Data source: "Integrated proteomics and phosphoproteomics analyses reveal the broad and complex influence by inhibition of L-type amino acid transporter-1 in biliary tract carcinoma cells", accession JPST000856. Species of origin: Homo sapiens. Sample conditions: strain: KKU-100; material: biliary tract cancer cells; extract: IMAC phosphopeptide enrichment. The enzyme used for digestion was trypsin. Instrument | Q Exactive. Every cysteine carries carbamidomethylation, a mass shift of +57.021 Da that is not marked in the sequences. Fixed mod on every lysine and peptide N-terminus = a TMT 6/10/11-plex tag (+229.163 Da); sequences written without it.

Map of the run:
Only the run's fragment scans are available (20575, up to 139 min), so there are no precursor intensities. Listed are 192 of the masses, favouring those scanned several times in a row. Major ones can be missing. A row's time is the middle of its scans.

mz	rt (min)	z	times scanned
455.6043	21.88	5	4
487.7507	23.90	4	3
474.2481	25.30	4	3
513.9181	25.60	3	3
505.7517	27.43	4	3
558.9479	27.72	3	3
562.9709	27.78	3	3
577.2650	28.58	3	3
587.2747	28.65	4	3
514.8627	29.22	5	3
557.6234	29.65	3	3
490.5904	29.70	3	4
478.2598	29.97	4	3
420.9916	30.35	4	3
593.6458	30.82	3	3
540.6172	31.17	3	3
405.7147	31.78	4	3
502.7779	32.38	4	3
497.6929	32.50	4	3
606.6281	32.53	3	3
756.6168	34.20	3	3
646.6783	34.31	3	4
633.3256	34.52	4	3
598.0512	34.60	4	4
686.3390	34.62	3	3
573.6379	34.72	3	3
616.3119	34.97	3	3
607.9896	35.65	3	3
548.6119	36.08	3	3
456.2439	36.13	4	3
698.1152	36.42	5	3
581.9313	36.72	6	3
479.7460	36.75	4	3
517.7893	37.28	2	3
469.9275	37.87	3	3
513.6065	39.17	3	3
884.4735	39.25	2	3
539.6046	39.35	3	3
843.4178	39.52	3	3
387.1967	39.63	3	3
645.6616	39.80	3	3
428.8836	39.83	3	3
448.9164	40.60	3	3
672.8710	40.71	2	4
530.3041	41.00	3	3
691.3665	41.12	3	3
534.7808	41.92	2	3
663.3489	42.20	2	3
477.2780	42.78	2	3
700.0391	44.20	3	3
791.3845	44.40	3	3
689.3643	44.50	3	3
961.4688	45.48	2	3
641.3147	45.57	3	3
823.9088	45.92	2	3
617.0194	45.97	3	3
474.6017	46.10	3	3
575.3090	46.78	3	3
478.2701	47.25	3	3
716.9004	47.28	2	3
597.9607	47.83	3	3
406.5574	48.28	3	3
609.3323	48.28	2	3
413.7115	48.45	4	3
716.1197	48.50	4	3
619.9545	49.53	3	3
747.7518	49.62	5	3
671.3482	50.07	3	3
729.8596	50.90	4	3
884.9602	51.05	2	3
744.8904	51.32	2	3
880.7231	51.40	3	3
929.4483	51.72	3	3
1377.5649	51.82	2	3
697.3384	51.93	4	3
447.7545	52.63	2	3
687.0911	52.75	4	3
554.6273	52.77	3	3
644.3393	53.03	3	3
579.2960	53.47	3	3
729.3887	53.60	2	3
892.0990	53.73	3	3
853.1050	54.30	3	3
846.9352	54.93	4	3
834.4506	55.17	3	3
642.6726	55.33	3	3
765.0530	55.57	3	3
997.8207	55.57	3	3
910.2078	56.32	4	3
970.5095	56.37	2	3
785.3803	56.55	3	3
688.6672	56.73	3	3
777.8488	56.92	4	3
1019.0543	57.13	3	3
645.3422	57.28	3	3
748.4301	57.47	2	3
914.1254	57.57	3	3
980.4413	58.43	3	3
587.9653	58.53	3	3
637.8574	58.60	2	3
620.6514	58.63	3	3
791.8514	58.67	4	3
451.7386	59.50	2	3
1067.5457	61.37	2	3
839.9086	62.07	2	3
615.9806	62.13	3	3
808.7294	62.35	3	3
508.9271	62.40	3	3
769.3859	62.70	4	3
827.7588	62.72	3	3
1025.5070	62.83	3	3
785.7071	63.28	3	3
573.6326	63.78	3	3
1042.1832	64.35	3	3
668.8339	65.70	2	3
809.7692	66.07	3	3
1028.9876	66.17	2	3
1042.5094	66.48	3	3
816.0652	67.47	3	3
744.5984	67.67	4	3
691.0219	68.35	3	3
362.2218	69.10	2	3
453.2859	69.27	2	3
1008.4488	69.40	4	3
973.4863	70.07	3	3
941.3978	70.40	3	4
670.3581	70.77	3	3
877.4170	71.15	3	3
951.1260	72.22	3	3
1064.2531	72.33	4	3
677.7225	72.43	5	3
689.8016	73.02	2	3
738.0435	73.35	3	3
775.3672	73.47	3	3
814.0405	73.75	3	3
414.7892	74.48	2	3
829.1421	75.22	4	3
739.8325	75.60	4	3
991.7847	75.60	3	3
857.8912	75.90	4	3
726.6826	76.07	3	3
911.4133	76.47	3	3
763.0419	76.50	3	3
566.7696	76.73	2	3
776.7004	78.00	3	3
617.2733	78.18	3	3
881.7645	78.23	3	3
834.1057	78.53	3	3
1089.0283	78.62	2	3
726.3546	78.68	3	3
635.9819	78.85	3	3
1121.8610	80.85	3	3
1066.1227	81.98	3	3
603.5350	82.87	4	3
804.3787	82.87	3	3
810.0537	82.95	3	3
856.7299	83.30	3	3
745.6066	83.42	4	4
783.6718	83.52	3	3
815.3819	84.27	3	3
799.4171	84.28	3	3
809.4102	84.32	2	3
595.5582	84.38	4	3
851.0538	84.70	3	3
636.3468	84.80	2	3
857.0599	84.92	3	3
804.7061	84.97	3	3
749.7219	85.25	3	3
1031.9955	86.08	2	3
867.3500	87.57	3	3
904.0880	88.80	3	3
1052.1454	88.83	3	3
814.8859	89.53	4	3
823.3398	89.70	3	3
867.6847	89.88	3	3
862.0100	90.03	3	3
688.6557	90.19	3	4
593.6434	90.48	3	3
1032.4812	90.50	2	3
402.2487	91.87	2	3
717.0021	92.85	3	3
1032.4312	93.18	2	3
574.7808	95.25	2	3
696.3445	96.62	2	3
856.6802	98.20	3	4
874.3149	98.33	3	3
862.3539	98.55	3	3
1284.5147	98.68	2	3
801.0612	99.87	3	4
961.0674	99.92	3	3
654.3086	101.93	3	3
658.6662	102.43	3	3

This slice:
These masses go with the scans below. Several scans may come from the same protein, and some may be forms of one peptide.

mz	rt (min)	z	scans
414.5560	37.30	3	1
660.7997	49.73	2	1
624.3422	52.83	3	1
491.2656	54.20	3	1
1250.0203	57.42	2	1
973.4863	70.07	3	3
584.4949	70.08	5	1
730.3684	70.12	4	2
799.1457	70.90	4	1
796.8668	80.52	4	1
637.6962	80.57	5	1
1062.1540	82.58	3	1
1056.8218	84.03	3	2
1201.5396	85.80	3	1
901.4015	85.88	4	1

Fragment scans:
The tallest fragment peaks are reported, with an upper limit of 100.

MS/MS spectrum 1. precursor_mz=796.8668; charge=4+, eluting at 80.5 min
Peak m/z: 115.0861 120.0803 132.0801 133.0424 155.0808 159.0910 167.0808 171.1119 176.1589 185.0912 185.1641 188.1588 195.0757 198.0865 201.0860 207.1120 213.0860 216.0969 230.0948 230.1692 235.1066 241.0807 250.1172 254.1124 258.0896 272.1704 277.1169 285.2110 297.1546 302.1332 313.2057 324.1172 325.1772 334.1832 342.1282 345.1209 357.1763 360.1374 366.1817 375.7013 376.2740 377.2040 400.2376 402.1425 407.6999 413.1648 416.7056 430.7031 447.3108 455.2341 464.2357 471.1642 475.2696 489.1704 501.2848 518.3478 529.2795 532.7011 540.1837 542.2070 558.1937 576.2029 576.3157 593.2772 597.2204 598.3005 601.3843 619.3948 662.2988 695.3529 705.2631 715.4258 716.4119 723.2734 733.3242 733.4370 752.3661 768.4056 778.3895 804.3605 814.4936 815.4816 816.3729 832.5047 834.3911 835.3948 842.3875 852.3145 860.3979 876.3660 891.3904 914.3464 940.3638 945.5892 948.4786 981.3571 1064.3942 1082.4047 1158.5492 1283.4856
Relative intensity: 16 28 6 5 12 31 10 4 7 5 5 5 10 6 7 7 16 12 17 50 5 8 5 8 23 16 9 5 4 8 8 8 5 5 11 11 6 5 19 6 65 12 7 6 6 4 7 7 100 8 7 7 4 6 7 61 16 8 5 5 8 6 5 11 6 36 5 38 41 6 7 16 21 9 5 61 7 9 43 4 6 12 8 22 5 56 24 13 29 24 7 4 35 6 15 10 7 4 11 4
Fragment matches:
| m/z | ion |
|---|---|
| 447.31 | y2 |
| 376.27 | y1 |
| 518.35 | y3 |
| 733.44 | y5 |
| 230.17 | intact tag |
| 662.30 | b4-98 |
| 619.39 | y4 |
| 940.36 | b6-18 |
| 860.40 | b6-98 |
| 120.08 | imm. F |
| 258.09 | PC internal |
| 832.50 | y6 |
| 716.41 | y5-17 |
| 230.09 | PC-28 internal |
| 715.43 | y5-18 |
| 529.28 | b3-64 |
| 216.10 | NT internal |
| 377.20 | b1 |
| 815.48 | y6-17 |
| 342.13 | EET-18 internal |
| 593.28 | b3 |
| 345.12 | PCS internal |
| 277.12 | FE internal |
| 302.13 | TEA internal |
| 400.24 | b2-64 |
| 464.24 | b2 |
| 207.11 | SF-28 internal |
| 201.09 | EA internal |
| 489.17 | PCSGS internal |
| 945.59 | y7 |
| 814.49 | y6-18 |
| 198.09 | NT-18 internal |
| 576.20 | PCSGSS internal |
| 402.14 | PCSG internal |
| 601.38 | y4-18 |
| 133.04 | imm. C(cam) |
| 360.14 | EET internal |
| 235.11 | SF internal |
Ranked matches:
- M[Oxidation]SES[Phospho]PTPCSGSSFEETEALVNTAAK, probability 98%

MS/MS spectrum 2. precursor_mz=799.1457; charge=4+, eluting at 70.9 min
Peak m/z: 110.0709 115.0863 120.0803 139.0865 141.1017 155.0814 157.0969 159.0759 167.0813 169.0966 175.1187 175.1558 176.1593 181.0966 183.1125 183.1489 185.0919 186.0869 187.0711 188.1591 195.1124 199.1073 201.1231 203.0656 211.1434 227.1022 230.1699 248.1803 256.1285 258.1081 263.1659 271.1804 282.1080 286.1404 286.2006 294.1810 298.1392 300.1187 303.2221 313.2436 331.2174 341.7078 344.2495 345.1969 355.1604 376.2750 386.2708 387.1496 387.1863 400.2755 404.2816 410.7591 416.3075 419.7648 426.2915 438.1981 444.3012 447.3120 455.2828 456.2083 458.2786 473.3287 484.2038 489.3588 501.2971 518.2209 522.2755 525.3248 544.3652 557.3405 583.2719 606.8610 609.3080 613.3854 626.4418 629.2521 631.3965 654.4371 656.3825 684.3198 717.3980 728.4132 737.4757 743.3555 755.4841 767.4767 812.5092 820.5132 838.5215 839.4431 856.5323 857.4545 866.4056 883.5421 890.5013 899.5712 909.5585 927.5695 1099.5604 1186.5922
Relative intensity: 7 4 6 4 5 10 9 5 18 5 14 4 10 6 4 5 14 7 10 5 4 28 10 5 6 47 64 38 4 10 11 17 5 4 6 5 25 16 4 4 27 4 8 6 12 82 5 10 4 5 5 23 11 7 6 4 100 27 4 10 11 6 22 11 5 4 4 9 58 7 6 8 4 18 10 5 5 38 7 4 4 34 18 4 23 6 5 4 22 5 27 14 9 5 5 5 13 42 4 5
Fragment matches:
| m/z | ion |
|---|---|
| 444.30 | b2 |
| 376.28 | y1 |
| 230.17 | intact tag |
| 544.37 | y3 |
| 227.10 | PE internal |
| 927.57 | b7 |
| 654.44 | b4 |
| 728.41 | y5-98 |
| 199.11 | TP internal |
| 856.53 | b6 |
| 331.22 | b1 |
| 447.31 | y2 |
| 298.14 | APE internal |
| 755.48 | b5 |
| 484.20 | PEAGE internal |
| 838.52 | b6-18 |
| 737.48 | b5-18 |
| 613.39 | y4-98 |
| 167.08 | PS-18 internal |
| 300.12 | PSD internal |
| 857.45 | y6-98 |
| 185.09 | PS internal |
| 909.56 | b7-18 |
| 355.16 | PEAG internal |
| 416.31 | a2 |
| 626.44 | a4 |
| 258.11 | QE internal |
| 387.15 | EAGE internal |
| 201.12 | VT internal |
| 187.07 | GE internal |
| 157.10 | PS-28 internal |
| 186.09 | GQ internal |
| 181.10 | TP-18 internal |
| 426.29 | b2-18 |
| 583.27 | PEAGEV internal |
| 211.14 | LP internal |
| 282.11 | PSD-18 internal |
| 183.15 | LP-28 internal |
| 203.07 | SD internal |
| 169.10 | AP internal |
| 141.10 | AP-28 internal |
| 159.08 | GE-28 internal |
| 1186.59 | y10-98 |
| 899.57 | a7 |
| 183.11 | VT-18 internal |
| 743.36 | y13-98^2+ |
| 286.14 | GEV internal |
| 387.19 | GEVT internal |
| 303.22 | a1 |
| 1099.56 | y9-98 |
Ranked matches:
- TLPLTTAPEAGEVTPSDSGGQEDS[Phospho]PAK, probability 98%

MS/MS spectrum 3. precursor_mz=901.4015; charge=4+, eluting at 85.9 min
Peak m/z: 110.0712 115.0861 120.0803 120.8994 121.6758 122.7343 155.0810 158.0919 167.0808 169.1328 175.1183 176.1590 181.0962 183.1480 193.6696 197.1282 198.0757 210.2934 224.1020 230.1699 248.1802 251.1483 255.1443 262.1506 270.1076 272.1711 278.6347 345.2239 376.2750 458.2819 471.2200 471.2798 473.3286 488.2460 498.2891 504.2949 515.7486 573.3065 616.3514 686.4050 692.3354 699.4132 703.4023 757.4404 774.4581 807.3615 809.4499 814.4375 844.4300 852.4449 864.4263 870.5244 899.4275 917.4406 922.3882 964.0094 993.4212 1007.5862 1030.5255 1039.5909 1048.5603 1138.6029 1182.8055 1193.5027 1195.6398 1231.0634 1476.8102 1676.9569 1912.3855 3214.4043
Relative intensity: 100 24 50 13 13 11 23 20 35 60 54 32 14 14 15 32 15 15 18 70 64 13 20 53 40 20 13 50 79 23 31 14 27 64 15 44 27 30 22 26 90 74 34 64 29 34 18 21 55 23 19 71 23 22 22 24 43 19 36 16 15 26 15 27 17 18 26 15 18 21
Fragment matches:
| m/z | ion |
|---|---|
| 110.07 | imm. H |
| 692.34 | y6 |
| 870.52 | b6 |
| 230.17 | intact tag |
| 488.25 | y4 |
| 757.44 | b5 |
| 175.12 | y1 |
| 262.15 | y2 |
| 120.08 | imm. F |
| 504.29 | b7^2+ |
| 993.42 | y9 |
| 270.11 | PGD internal |
| 703.40 | b11^2+ |
| 807.36 | y7 |
| 471.22 | y4-17 |
| 1193.50 | y11 |
| 686.41 | b4 |
| 922.39 | y8 |
| 158.09 | y1-17 |
| 1007.59 | b7 |
Ranked matches:
- SQLQALHIGLDSSS[Phospho]IGS[Phospho]GPGDAEADDGFPESR, probability 15%
- SQLQALHIGLDSS[Phospho]S[Phospho]IGSGPGDAEADDGFPESR, probability 15%
- SQLQALHIGLDSS[Phospho]SIGS[Phospho]GPGDAEADDGFPESR, probability 15%
- SQLQALHIGLDS[Phospho]SS[Phospho]IGSGPGDAEADDGFPESR, probability 15%
- something else, probability 40%

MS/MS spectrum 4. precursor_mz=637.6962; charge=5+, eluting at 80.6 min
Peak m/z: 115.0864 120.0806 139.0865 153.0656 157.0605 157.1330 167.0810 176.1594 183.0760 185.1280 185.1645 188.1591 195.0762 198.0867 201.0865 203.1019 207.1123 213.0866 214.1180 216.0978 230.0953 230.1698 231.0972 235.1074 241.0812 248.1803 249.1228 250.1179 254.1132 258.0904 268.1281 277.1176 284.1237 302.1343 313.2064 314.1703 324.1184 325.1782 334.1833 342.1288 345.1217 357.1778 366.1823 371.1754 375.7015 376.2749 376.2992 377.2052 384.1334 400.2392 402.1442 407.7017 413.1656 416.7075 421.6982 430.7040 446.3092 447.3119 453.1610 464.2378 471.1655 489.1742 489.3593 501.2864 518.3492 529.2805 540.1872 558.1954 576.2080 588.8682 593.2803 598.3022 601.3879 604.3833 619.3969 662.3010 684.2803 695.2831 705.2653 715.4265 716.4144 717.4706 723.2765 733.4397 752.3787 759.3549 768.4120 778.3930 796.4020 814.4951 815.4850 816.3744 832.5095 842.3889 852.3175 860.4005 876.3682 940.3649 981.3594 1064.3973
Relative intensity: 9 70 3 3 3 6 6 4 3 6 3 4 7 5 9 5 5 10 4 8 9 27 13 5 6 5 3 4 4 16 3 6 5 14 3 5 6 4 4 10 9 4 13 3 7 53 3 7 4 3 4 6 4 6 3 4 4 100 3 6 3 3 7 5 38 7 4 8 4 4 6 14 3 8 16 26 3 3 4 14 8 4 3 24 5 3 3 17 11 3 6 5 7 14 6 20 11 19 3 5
The same neutral mass as scan 1, at another charge and at about the same time. Recurring here: that scan's b2, b3, y1, y2, y3, y4, y5 and y6.
Fragment matches:
| m/z | ion |
|---|---|
| 447.31 | y2 |
| 120.08 | imm. F |
| 376.27 | y1 |
| 518.35 | y3 |
| 230.17 | intact tag |
| 662.30 | b4-98 |
| 733.44 | y5 |
| 860.40 | b6-98 |
| 940.36 | b6-18 |
| 258.09 | PC internal |
| 619.40 | y4 |
| 302.13 | TEA internal |
| 715.43 | y5-18 |
| 231.10 | ET internal |
| 213.09 | ET-18 internal |
| 230.10 | PC-28 internal |
| 201.09 | EA internal |
| 345.12 | PCS internal |
| 216.10 | NT internal |
| 716.41 | y5-17 |
| 529.28 | b3-64 |
| 832.51 | y6 |
| 377.21 | b1 |
| 815.49 | y6-17 |
| 157.13 | AL-28 internal |
| 464.24 | b2 |
| 277.12 | FE internal |
| 593.28 | b3 |
| 185.13 | AL internal |
| 198.09 | NT-18 internal |
| 314.17 | EAL internal |
| 207.11 | SF-28 internal |
| 203.10 | ET-28 internal |
| 235.11 | SF internal |
| 284.12 | TEA-18 internal |
| 214.12 | VN internal |
| 402.14 | PCSG internal |
| 576.21 | PCSGSS internal |
| 489.17 | PCSGS internal |
| 249.12 | FE-28 internal |
| 183.08 | EA-18 internal |
| 759.35 | b5-98 |
| 400.24 | b2-64 |
| 601.39 | y4-18 |
| 814.50 | y6-18 |
Ranked matches:
- M[Oxidation]SES[Phospho]PTPCSGSSFEETEALVNTAAK, probability 98%

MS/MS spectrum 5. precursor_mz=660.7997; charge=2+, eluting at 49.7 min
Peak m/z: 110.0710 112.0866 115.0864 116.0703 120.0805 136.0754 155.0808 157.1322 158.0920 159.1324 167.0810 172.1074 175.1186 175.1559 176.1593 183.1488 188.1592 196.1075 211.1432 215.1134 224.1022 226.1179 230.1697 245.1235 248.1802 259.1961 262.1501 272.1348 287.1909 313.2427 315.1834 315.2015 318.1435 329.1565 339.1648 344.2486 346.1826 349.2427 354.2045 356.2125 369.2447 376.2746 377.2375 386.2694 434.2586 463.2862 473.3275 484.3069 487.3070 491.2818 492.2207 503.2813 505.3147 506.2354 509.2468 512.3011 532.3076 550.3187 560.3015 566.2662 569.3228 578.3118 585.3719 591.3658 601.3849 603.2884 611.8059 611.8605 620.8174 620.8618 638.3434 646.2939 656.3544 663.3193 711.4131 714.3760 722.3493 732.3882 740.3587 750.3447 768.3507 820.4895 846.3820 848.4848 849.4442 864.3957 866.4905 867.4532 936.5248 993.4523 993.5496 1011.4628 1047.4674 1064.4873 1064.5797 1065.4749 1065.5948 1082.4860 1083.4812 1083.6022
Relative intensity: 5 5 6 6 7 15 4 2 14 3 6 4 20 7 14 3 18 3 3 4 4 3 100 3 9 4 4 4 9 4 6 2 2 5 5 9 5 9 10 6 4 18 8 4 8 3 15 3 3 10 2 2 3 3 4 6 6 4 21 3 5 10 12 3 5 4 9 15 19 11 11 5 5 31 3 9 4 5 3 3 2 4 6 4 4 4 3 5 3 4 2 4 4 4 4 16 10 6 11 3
Fragment matches:
| m/z | ion |
|---|---|
| 230.17 | intact tag |
| 663.32 | y7 |
| 560.30 | b4-98 |
| 175.12 | y1 |
| 136.08 | imm. Y |
| 158.09 | y1-17 |
| 491.28 | b3 |
| 349.24 | a1 |
| 611.81 | parent-98^2+ |
| 714.38 | b6-98 |
| 377.24 | b1 |
| 434.26 | b2 |
| 120.08 | imm. F |
| 846.38 | y10-98 |
| 112.09 | imm. R-17 |
| 329.16 | y4-17 |
| 346.18 | y4 |
| 646.29 | y7-17 |
| 215.11 | y2-17 |
| 272.13 | y3-17 |
| 509.25 | y5 |
| 463.29 | a3 |
| 566.27 | y6 |
| 318.14 | PGY internal |
| 492.22 | y5-17 |
Ranked matches:
- FGGS[Phospho]PGYGGGR, probability 99%

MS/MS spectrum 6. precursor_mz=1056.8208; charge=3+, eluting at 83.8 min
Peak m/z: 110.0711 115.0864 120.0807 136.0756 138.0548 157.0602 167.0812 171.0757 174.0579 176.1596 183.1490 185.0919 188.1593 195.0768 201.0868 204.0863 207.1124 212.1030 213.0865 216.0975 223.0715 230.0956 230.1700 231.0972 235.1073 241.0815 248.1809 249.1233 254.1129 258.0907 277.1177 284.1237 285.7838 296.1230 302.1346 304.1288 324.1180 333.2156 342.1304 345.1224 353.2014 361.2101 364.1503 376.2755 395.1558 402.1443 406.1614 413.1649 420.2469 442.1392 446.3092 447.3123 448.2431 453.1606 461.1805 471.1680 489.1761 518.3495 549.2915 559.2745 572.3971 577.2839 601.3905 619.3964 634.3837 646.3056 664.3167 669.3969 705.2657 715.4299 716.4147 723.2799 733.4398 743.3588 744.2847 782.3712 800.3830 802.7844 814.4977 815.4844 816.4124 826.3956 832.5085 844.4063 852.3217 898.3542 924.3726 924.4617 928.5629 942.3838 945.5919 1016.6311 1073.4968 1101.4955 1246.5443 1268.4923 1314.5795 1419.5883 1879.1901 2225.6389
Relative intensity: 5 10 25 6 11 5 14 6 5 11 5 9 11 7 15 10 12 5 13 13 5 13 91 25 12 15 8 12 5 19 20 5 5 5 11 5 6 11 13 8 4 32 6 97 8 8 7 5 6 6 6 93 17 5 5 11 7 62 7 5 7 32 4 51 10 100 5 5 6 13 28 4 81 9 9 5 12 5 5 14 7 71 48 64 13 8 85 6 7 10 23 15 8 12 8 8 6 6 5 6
Compared with scan 1, this peptide measures about 16.00 Da lighter. Shared peaks include that scan's y1, y2, y3, y4, y5, y6 and y7. Moved by the same mass: that scan's b1 to 361.21, b2 to 448.24, b3 to 577.28.
Fragment matches:
| m/z | ion |
|---|---|
| 646.31 | b4-98 |
| 376.28 | y1 |
| 447.31 | y2 |
| 230.17 | intact tag |
| 924.37 | b6-18 |
| 733.44 | y5 |
| 844.41 | b6-98 |
| 518.35 | y3 |
| 619.40 | y4 |
| 832.51 | y6 |
| 577.28 | b3 |
| 361.21 | b1 |
| 716.41 | y5-17 |
| 120.08 | imm. F |
| 231.10 | ET internal |
| 945.59 | y7 |
| 277.12 | FE internal |
| 258.09 | PC internal |
| 448.24 | b2 |
| 201.09 | EA internal |
| 1016.63 | y8 |
| 815.48 | y6-17 |
| 230.10 | PC-28 internal |
| 216.10 | NT internal |
| 715.43 | y5-18 |
| 213.09 | ET-18 internal |
| 1101.50 | b8-98 |
| 235.11 | SF internal |
| 249.12 | FE-28 internal |
| 207.11 | SF-28 internal |
| 333.22 | a1 |
| 302.13 | TEA internal |
| 942.38 | b6 |
| 743.36 | b5-98 |
| 744.28 | b4 |
| 402.14 | PCSG internal |
| 1268.49 | b9-18 |
| 345.12 | PCS internal |
| 489.18 | PCSGS internal |
| 928.56 | y7-17 |
| 406.16 | FEE internal |
| 549.29 | a3 |
| 420.25 | a2 |
| 364.15 | SFE internal |
| 814.50 | y6-18 |
| 559.27 | b3-18 |
| 284.12 | TEA-18 internal |
| 601.39 | y4-18 |
Ranked matches:
- MSES[Phospho]PTPCSGSSFEETEALVNTAAK, probability 95%

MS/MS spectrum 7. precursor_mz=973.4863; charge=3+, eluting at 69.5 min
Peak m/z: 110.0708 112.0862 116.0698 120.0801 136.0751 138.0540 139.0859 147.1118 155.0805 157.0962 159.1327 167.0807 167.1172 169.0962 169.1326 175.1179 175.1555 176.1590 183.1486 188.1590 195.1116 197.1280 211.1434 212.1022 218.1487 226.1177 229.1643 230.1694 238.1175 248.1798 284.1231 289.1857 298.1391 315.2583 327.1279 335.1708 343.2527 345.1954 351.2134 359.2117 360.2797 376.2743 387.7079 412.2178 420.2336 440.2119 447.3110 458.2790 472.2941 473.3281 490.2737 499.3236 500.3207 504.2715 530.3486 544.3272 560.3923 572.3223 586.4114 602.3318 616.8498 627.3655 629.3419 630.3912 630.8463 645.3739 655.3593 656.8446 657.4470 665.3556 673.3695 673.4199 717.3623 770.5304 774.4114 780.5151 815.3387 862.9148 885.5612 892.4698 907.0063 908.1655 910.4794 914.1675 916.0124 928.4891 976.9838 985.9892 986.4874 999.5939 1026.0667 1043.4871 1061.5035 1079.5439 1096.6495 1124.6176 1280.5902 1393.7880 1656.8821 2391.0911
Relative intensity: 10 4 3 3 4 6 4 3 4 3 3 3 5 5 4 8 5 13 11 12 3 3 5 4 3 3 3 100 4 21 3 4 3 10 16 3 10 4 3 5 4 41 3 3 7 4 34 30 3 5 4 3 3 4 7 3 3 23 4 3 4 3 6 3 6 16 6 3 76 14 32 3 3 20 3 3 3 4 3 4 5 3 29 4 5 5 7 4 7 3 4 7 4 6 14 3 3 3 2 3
Fragment matches:
| m/z | ion |
|---|---|
| 230.17 | intact tag |
| 657.45 | y4 |
| 376.27 | y1 |
| 447.31 | y2 |
| 673.37 | b4 |
| 458.28 | b2 |
| 910.48 | b7-98 |
| 572.32 | b3 |
| 770.53 | y5 |
| 645.37 | a4 |
| 327.13 | PND internal |
| 1096.65 | y8 |
| 183.15 | IP-28 internal |
| 343.25 | b1 |
| 315.26 | a1 |
| 655.36 | b4-18 |
| 630.85 | b10-98^2+ |
| 211.14 | IP internal |
| 907.01 | y15-98^2+ |
| 169.10 | PA internal |
| 167.12 | PP-28 internal |
| 862.91 | b14-98^2+ |
| 112.09 | imm. R-17 |
| 440.21 | PNDI internal |
| 212.10 | PN internal |
| 544.33 | a3 |
| 885.56 | y6 |
| 1393.79 | y11 |
| 195.11 | PP internal |
| 351.21 | PPR internal |
| 999.59 | y7 |
| 560.39 | y3 |
| 298.14 | PAE internal |
Ranked matches:
- LDNTPAS[Phospho]PPRS[Phospho]PAEPNDIPIAK, probability 98%

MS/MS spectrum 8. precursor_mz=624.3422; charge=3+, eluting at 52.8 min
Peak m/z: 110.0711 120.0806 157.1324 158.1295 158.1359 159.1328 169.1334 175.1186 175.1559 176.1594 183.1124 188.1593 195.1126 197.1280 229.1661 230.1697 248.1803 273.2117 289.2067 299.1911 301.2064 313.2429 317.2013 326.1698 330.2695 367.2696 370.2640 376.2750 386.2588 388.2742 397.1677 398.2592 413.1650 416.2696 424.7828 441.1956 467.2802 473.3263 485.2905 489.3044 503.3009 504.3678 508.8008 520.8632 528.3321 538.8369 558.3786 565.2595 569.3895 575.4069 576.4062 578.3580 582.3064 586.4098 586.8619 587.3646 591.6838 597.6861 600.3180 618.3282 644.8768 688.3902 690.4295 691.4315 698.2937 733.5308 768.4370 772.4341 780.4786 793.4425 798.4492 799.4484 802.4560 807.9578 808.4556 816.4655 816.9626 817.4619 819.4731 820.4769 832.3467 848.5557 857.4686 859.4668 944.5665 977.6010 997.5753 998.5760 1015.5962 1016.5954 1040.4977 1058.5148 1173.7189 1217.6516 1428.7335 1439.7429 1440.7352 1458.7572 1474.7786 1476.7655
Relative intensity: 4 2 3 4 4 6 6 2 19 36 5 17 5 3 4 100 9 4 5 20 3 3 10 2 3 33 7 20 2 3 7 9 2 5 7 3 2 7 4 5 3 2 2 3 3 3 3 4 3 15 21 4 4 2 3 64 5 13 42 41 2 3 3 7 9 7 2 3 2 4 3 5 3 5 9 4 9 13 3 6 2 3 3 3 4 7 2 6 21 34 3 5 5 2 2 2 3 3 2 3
Fragment matches:
| m/z | ion |
|---|---|
| 230.17 | intact tag |
| 587.36 | y6^2+ |
| 600.32 | b4-98 |
| 367.27 | y2^2+ |
| 376.28 | y1 |
| 698.29 | b4 |
| 398.26 | b2-98 |
| 397.17 | b1 |
| 424.78 | y3^2+ |
| 733.53 | y2 |
| 977.60 | y4 |
| 1173.72 | y6 |
| 416.27 | y3-17^2+ |
| 489.30 | y4^2+ |
| 591.68 | parent-98^3+ |
| 578.36 | y6-18^2+ |
| 485.29 | b3-98 |
| 565.26 | b3-18 |
| 798.45 | PVEDK internal |
| 538.84 | y5^2+ |
| 688.39 | y8^2+ |
| 1040.50 | b8-98 |
| 848.56 | y3 |
| 441.20 | DPVE internal |
| 326.17 | PVE internal |
| 644.88 | y7^2+ |
Ranked matches:
- S[Phospho]VSDPVEDKK, probability 55%
- SVS[Phospho]DPVEDKK, probability 45%

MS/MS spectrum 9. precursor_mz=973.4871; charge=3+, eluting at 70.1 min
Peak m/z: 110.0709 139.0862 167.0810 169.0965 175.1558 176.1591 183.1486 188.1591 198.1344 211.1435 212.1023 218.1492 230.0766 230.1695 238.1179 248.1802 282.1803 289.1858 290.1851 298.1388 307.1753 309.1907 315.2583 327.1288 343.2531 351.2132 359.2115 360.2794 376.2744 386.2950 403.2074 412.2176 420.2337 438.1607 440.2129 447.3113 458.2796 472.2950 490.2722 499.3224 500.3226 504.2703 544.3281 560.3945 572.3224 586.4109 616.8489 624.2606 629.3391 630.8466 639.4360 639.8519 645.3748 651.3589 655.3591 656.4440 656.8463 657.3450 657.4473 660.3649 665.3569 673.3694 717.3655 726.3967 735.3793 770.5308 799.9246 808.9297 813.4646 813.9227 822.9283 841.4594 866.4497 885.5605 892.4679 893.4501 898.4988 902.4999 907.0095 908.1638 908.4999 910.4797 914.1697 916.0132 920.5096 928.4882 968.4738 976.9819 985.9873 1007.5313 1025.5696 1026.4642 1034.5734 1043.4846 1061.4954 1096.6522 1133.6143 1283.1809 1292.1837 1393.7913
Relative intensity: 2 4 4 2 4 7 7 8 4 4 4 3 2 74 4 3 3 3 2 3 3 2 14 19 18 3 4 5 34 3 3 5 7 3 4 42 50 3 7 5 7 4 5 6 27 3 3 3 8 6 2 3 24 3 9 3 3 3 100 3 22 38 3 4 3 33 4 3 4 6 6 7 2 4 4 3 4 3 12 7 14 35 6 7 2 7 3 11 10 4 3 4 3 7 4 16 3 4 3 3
Same precursor as scan 7. Shared peaks include scan 7's y1, y2, y3, y4, y5, y6, y8 and y11.
Fragment matches:
| m/z | ion |
|---|---|
| 657.45 | y4 |
| 230.17 | intact tag |
| 458.28 | b2 |
| 447.31 | y2 |
| 673.37 | b4 |
| 910.48 | b7-98 |
| 376.27 | y1 |
| 770.53 | y5 |
| 572.32 | b3 |
| 645.37 | a4 |
| 327.13 | PND internal |
| 343.25 | b1 |
| 1096.65 | y8 |
| 315.26 | a1 |
| 907.01 | y15-98^2+ |
| 655.36 | b4-18 |
| 183.15 | IP-28 internal |
| 841.46 | b6 |
| 560.39 | y3 |
| 630.85 | b10-98^2+ |
| 544.33 | a3 |
| 813.46 | a6 |
| 440.21 | PNDI internal |
| 211.14 | IP internal |
| 1007.53 | b8-98 |
| 212.10 | PN internal |
| 885.56 | y6 |
| 624.26 | PAEPND internal |
| 282.18 | PIA internal |
| 1393.79 | y11 |
| 298.14 | PAE internal |
| 351.21 | PPR internal |
| 169.10 | PA internal |
| 230.08 | DN internal |
| 639.44 | y4-18 |
Ranked matches:
- LDNTPAS[Phospho]PPRS[Phospho]PAEPNDIPIAK, probability 99%

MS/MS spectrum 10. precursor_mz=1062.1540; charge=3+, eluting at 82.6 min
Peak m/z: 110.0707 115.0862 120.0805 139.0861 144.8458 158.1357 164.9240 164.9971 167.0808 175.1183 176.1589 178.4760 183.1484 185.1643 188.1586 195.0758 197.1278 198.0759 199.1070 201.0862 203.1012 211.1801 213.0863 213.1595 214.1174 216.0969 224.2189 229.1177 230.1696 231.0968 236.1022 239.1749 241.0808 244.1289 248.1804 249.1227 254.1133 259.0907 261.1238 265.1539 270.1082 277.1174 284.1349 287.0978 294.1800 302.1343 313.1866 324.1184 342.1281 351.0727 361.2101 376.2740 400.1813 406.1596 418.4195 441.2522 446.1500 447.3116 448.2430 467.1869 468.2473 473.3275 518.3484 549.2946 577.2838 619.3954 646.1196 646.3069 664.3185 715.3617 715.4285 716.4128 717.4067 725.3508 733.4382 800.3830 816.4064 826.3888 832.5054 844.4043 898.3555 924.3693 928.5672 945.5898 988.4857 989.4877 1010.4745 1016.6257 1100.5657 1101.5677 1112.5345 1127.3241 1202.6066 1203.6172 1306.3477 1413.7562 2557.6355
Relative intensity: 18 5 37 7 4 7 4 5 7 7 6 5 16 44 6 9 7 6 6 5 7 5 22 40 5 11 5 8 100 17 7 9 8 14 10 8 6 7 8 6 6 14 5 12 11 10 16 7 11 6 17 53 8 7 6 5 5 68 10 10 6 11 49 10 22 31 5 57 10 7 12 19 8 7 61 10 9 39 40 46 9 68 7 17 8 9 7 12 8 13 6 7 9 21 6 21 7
Same neutral mass as scan 1, at another charge, but 2 min later. A modification may sit on another residue here, which would move the fragments between the two sites. Shared peaks include that scan's y1, y2, y3, y4, y5, y6 and y7.
Fragment matches:
| m/z | ion |
|---|---|
| 230.17 | intact tag |
| 447.31 | y2 |
| 924.37 | b6-18 |
| 733.44 | y5 |
| 646.31 | b4-98 |
| 376.27 | y1 |
| 518.35 | y3 |
| 844.40 | b6-98 |
| 832.51 | y6 |
| 120.08 | imm. F |
| 619.40 | y4 |
| 716.41 | y5-17 |
| 945.59 | y7 |
| 361.21 | b1 |
| 244.13 | TAA internal |
| 715.43 | y5-18 |
| 1016.63 | y8 |
| 302.13 | TEA internal |
| 928.57 | y7-17 |
| 406.16 | FEE internal |
Ranked matches:
- MS[Phospho]ESPTP[Oxidation]CSGSSFEETEALVNTAAK, probability 75%
- M[Oxidation]SES[Phospho]PTPCSGSSFEETEALVNTAAK, probability 5%
- something else, probability 20%

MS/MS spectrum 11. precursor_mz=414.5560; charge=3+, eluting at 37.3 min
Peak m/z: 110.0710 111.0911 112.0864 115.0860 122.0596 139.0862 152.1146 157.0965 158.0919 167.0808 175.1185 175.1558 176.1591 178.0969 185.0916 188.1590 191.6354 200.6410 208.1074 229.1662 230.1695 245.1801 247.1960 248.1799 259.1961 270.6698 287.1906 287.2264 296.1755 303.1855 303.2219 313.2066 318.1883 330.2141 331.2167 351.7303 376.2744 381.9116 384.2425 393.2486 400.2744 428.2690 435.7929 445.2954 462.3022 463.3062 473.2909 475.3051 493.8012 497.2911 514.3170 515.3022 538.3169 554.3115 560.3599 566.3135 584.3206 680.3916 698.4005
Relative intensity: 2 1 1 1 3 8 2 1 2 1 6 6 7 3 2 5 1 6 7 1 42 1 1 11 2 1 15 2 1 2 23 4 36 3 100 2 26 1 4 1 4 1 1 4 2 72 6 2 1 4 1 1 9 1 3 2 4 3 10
Fragment matches:
| m/z | ion |
|---|---|
| 331.22 | b1 |
| 463.31 | y2 |
| 230.17 | intact tag |
| 376.27 | y1 |
| 303.22 | a1 |
| 445.30 | y2-18 |
| 400.27 | a2 |
| 584.32 | b4-98 |
| 497.29 | b3-18 |
| 560.36 | y3 |
| 185.09 | PS internal |
| 167.08 | PS-18 internal |
| 515.30 | b3 |
| 428.27 | b2 |
| 157.10 | PS-28 internal |
Ranked matches:
- TPSS[Phospho]PSK, probability 95%

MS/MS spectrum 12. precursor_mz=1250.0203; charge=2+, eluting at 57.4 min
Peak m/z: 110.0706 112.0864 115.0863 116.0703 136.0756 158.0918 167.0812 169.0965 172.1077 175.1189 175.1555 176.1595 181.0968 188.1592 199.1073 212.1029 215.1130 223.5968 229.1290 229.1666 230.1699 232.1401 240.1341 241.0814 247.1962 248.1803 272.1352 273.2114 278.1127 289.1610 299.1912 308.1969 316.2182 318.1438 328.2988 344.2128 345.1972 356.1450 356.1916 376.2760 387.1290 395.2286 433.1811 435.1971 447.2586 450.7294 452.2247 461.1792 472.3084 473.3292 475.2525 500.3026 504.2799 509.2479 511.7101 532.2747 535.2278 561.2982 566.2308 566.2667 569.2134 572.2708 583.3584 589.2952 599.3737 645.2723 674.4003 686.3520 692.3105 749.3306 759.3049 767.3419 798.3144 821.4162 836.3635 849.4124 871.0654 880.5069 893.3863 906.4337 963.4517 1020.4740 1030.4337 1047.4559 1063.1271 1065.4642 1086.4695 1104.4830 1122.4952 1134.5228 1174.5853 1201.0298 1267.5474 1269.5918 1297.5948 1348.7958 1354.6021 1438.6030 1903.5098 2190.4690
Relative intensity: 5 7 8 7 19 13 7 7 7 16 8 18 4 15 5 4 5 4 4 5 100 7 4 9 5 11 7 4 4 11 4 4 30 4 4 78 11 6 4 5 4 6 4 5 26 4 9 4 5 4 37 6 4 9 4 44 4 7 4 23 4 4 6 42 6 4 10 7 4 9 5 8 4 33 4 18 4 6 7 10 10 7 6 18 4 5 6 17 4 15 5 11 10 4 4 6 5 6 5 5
Fragment matches:
| m/z | ion |
|---|---|
| 230.17 | intact tag |
| 344.21 | b1 |
| 532.27 | b3 |
| 589.30 | b4 |
| 475.25 | b2 |
| 821.42 | a6 |
| 316.22 | a1 |
| 447.26 | a2 |
| 566.27 | y6 |
| 136.08 | imm. Y |
| 849.41 | b6 |
| 1047.46 | y13-98 |
| 1104.48 | y14-98 |
| 175.12 | y1 |
| 1134.52 | b10 |
| 158.09 | y1-17 |
| 1201.03 | parent-98^2+ |
| 289.16 | y3 |
| 1267.55 | y15-98 |
| 906.43 | b7 |
| 963.45 | b8 |
| 452.22 | y4 |
| 749.33 | y9-98 |
| 509.25 | y5 |
| 561.30 | a4 |
| 1020.47 | b9 |
| 686.35 | b5 |
| 112.09 | imm. R-17 |
| 232.14 | y2 |
| 272.14 | y3-17 |
| 893.39 | y11-98 |
| 1438.60 | y17-98 |
| 1354.60 | b12 |
| 435.20 | y4-17 |
| 215.11 | y2-17 |
| 836.36 | y10-98 |
| 692.31 | y8-98 |
| 504.28 | a3 |
| 572.27 | b4-17 |
| 278.11 | NY internal |
| 212.10 | GGP internal |
| 318.14 | GPY internal |
Ranked matches:
- NMGGPYGGGNYGPGGSGGS[Phospho]GGYGGR, probability 75%
- NMGGPYGGGNYGPGGS[Phospho]GGSGGYGGR, probability 20%

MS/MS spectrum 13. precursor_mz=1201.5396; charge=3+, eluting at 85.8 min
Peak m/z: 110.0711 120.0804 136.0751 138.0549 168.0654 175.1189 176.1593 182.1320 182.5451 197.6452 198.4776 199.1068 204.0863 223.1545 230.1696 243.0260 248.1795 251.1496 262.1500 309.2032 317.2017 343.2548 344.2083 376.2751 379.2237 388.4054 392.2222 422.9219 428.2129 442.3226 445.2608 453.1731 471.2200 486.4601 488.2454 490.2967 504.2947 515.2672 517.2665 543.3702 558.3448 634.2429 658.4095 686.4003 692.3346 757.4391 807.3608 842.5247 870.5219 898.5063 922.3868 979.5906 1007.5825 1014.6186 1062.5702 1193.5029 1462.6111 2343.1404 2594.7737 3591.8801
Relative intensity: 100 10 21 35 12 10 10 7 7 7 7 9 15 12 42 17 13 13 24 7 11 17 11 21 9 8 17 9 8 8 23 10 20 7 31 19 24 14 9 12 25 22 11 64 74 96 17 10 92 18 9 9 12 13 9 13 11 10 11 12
Fragment matches:
| m/z | ion |
|---|---|
| 110.07 | imm. H |
| 757.44 | b5 |
| 870.52 | b6 |
| 692.33 | y6 |
| 686.40 | b4 |
| 230.17 | intact tag |
| 488.25 | y4 |
| 558.34 | b3 |
| 262.15 | y2 |
| 504.29 | b7^2+ |
| 445.26 | b2 |
| 471.22 | y4-17 |
| 807.36 | y7 |
| 1193.50 | y11 |
| 251.15 | LH internal |
| 223.15 | LH-28 internal |
| 1007.58 | b7 |
| 1462.61 | y14 |
| 317.20 | b1 |
| 658.41 | a4 |
| 175.12 | y1 |
| 842.52 | a6 |
| 120.08 | imm. F |
| 922.39 | y8 |
| 979.59 | a7 |
Ranked matches:
- SQLQALHIGLDS[Phospho]SSIGS[Phospho]GPGDAEADDGFPESR, probability 20%
- SQLQALHIGLDS[Phospho]S[Phospho]SIGSGPGDAEADDGFPESR, probability 15%
- SQLQALHIGLDS[Phospho]SS[Phospho]IGSGPGDAEADDGFPESR, probability 15%
- SQLQALHIGLDSS[Phospho]SIGS[Phospho]GPGDAEADDGFPESR, probability 15%
- something else, probability 35%

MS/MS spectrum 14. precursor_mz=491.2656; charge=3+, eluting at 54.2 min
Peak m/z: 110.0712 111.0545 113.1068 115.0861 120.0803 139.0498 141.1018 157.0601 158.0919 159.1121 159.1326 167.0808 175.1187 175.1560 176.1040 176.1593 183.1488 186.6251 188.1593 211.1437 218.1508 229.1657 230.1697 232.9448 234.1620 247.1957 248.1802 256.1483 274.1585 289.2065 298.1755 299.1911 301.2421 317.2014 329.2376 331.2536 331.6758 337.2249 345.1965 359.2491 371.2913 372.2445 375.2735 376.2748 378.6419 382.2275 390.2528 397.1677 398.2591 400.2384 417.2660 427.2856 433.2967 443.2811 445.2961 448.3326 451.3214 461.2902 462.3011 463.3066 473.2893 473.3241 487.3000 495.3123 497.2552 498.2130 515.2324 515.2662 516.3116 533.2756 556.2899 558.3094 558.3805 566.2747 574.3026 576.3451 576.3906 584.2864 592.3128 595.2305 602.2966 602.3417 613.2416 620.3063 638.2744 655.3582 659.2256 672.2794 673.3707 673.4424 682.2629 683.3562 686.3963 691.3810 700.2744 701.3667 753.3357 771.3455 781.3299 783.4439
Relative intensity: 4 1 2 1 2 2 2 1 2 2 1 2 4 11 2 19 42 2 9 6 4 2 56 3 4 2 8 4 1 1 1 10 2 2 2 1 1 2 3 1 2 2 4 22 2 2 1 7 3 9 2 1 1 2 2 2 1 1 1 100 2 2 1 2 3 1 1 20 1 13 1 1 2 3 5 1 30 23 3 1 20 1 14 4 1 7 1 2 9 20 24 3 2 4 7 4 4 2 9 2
Fragment matches:
| m/z | ion |
|---|---|
| 463.31 | y2 |
| 230.17 | intact tag |
| 183.15 | PI-28 internal |
| 576.39 | y3 |
| 682.26 | b4-18 |
| 376.27 | y1 |
| 515.27 | b3-98 |
| 602.30 | b4-98 |
| 673.44 | y4 |
| 613.24 | b3 |
| 400.24 | b2-98 |
| 781.33 | b5-18 |
| 397.17 | b1 |
| 700.27 | b4 |
| 211.14 | PI internal |
| 701.37 | b5-98 |
| 337.22 | y4^2+ |
| 558.38 | y3-18 |
| 672.28 | a4 |
| 445.30 | y2-18 |
| 595.23 | b3-18 |
| 498.21 | b2 |
| 298.18 | PIS internal |
| 359.25 | y1-17 |
Ranked matches:
- S[Phospho]TDSVPISK, probability 75%
- ST[Phospho]DSVPISK, probability 25%

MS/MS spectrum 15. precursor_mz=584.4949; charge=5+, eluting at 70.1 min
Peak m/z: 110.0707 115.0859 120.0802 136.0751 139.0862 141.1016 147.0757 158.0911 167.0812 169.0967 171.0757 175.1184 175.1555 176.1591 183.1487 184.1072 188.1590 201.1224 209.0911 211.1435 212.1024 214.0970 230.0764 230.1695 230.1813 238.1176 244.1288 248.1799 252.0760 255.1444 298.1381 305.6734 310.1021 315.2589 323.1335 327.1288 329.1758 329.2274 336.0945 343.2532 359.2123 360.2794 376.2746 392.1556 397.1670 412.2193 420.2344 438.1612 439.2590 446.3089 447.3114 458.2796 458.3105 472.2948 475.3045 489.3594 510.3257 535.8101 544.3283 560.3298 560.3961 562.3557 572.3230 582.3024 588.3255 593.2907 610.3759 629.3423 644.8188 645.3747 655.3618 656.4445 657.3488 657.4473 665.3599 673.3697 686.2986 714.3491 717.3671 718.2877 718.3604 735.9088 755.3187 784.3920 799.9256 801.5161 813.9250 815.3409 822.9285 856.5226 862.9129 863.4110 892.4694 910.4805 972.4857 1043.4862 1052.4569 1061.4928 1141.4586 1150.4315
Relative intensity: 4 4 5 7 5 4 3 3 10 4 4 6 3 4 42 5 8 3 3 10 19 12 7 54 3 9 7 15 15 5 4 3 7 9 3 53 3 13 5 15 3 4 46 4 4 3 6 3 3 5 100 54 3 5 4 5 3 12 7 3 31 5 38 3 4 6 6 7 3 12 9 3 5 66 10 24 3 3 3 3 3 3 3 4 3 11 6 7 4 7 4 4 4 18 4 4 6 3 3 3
Same neutral mass as scan 7, at another charge. The peaks in common include scan 7's b1, b2, b3, b4, y1, y2, y3 and y4.
Fragment matches:
| m/z | ion |
|---|---|
| 447.31 | y2 |
| 657.45 | y4 |
| 458.28 | b2 |
| 230.17 | intact tag |
| 327.13 | PND internal |
| 376.27 | y1 |
| 183.15 | IP-28 internal |
| 572.32 | b3 |
| 560.40 | y3 |
| 673.37 | b4 |
| 212.10 | PN internal |
| 910.48 | b7-98 |
| 343.25 | b1 |
| 329.23 | y4^2+ |
| 645.37 | a4 |
| 211.14 | IP internal |
| 315.26 | a1 |
| 655.36 | b4-18 |
| 544.33 | a3 |
| 230.08 | DN internal |
| 336.09 | PAS[Phospho] internal |
| 184.11 | PN-28 internal |
| 169.10 | PA internal |
| 141.10 | PA-28 internal |
| 863.41 | b14-98^2+ iso1 |
| 298.14 | PAE internal |
| 862.91 | b14-98^2+ |
| 714.35 | b11-98^2+ |
| 686.30 | PAS[Phospho]PPR internal |
| 718.29 | PRS[Phospho]PAE internal |
Ranked matches:
- LDNTPAS[Phospho]PPRS[Phospho]PAEPNDIPIAK, probability 98%

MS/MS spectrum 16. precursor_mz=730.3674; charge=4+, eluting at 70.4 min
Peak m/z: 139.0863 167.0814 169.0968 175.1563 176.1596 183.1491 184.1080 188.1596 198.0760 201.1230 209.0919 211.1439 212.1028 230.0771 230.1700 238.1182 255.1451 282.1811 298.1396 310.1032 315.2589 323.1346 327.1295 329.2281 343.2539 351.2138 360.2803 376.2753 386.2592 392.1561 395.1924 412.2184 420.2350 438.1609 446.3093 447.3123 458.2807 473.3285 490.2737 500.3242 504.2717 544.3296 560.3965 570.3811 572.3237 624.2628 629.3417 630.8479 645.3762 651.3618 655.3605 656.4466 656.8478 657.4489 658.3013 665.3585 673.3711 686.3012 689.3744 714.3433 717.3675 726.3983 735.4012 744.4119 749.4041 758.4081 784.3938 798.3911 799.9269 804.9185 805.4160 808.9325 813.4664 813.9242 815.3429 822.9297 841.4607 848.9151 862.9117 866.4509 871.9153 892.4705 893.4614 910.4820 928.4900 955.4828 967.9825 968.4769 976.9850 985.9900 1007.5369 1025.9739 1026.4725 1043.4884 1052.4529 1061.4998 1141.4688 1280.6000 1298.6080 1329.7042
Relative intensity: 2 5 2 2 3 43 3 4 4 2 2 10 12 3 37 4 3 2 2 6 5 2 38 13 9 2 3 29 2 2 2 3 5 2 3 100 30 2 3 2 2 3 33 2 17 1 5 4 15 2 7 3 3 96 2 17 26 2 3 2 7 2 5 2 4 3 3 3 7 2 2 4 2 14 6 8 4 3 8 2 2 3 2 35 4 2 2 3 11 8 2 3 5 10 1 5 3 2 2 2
Same neutral mass as scan 9, at another charge and at about the same time. Shared peaks include scan 9's b2, b3, b4, b6, y1, y2, y3 and y4.
Fragment matches:
| m/z | ion |
|---|---|
| 447.31 | y2 |
| 657.45 | y4 |
| 183.15 | IP-28 internal |
| 327.13 | PND internal |
| 230.17 | intact tag |
| 910.48 | b7-98 |
| 560.40 | y3 |
| 458.28 | b2 |
| 376.28 | y1 |
| 673.37 | b4 |
| 572.32 | b3 |
| 645.38 | a4 |
| 329.23 | y4^2+ |
| 212.10 | PN internal |
| 211.14 | IP internal |
| 343.25 | b1 |
| 862.91 | b14-98^2+ |
| 655.36 | b4-18 |
| 315.26 | a1 |
| 1026.47 | b17-98^2+ iso1 |
| 630.85 | b10-98^2+ |
| 841.46 | b6 |
| 1025.97 | b17-98^2+ |
| 230.08 | DN internal |
| 184.11 | PN-28 internal |
| 544.33 | a3 |
| 798.39 | b13-98^2+ |
| 282.18 | PIA internal |
| 298.14 | PAE internal |
| 714.34 | b11-98^2+ |
| 351.21 | PPR internal |
| 686.30 | PAS[Phospho]PPR internal |
| 395.19 | PAEP internal |
| 1007.54 | b8-98 |
| 813.47 | a6 |
| 169.10 | PA internal |
| 624.26 | PAEPND internal |
Ranked matches:
- LDNTPAS[Phospho]PPRS[Phospho]PAEPNDIPIAK, probability 98%

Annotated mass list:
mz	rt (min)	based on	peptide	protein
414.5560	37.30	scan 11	TPSS[Phospho]PSK	TACC2
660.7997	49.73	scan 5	FGGS[Phospho]PGYGGGR	HNRNPA2B1
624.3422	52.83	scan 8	S[Phospho]VSDPVEDKK (site uncertain)	BOD1L1
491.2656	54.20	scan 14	S[Phospho]TDSVPISK (site uncertain)	TACC2
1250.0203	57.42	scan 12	NMGGPYGGGNYGPGGSGGS[Phospho]GGYGGR (site uncertain)	HNRNPA2B1
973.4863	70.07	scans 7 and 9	LDNTPAS[Phospho]PPRS[Phospho]PAEPNDIPIAK	TACC2
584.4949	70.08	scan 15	LDNTPAS[Phospho]PPRS[Phospho]PAEPNDIPIAK	TACC2
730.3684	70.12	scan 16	LDNTPAS[Phospho]PPRS[Phospho]PAEPNDIPIAK	TACC2
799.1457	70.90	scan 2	TLPLTTAPEAGEVTPSDSGGQEDS[Phospho]PAK	TACC2
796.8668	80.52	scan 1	M[Oxidation]SES[Phospho]PTPCSGSSFEETEALVNTAAK	TACC2
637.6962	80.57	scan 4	M[Oxidation]SES[Phospho]PTPCSGSSFEETEALVNTAAK	TACC2
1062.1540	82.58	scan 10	MS[Phospho]ESPTP[Oxidation]CSGSSFEETEALVNTAAK (site uncertain)	TACC2
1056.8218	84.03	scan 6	MSES[Phospho]PTPCSGSSFEETEALVNTAAK	TACC2
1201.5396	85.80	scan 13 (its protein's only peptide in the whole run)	SQLQALHIGLDS[Phospho]SSIGS[Phospho]GPGDAEADDGFPESR (only a guess)	ROCK2, if the peptide is right (rests on one peptide)
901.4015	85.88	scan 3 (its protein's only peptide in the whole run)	SQLQALHIGLDSSS[Phospho]IGS[Phospho]GPGDAEADDGFPESR (only a guess)	ROCK2, if the peptide is right (rests on one peptide)

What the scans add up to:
- Scans 1, 2, 4, 6, 7, 9, 10, 11, 14, 15 and 16: 5 peptides of Transforming acidic coiled-coil-containing protein 2 (TACC2, O95359). These scans cover residues 2072-2080, 2233-2259, 2311-2332, 2387-2393 and 2566-2590 of its 2948 residues.
- Scans 5 and 12: 2 peptides of Heterogeneous nuclear ribonucleoproteins A2/B1 (HNRNPA2B1, P22626). These scans cover residues 256-266 and 326-350 of its 353 residues.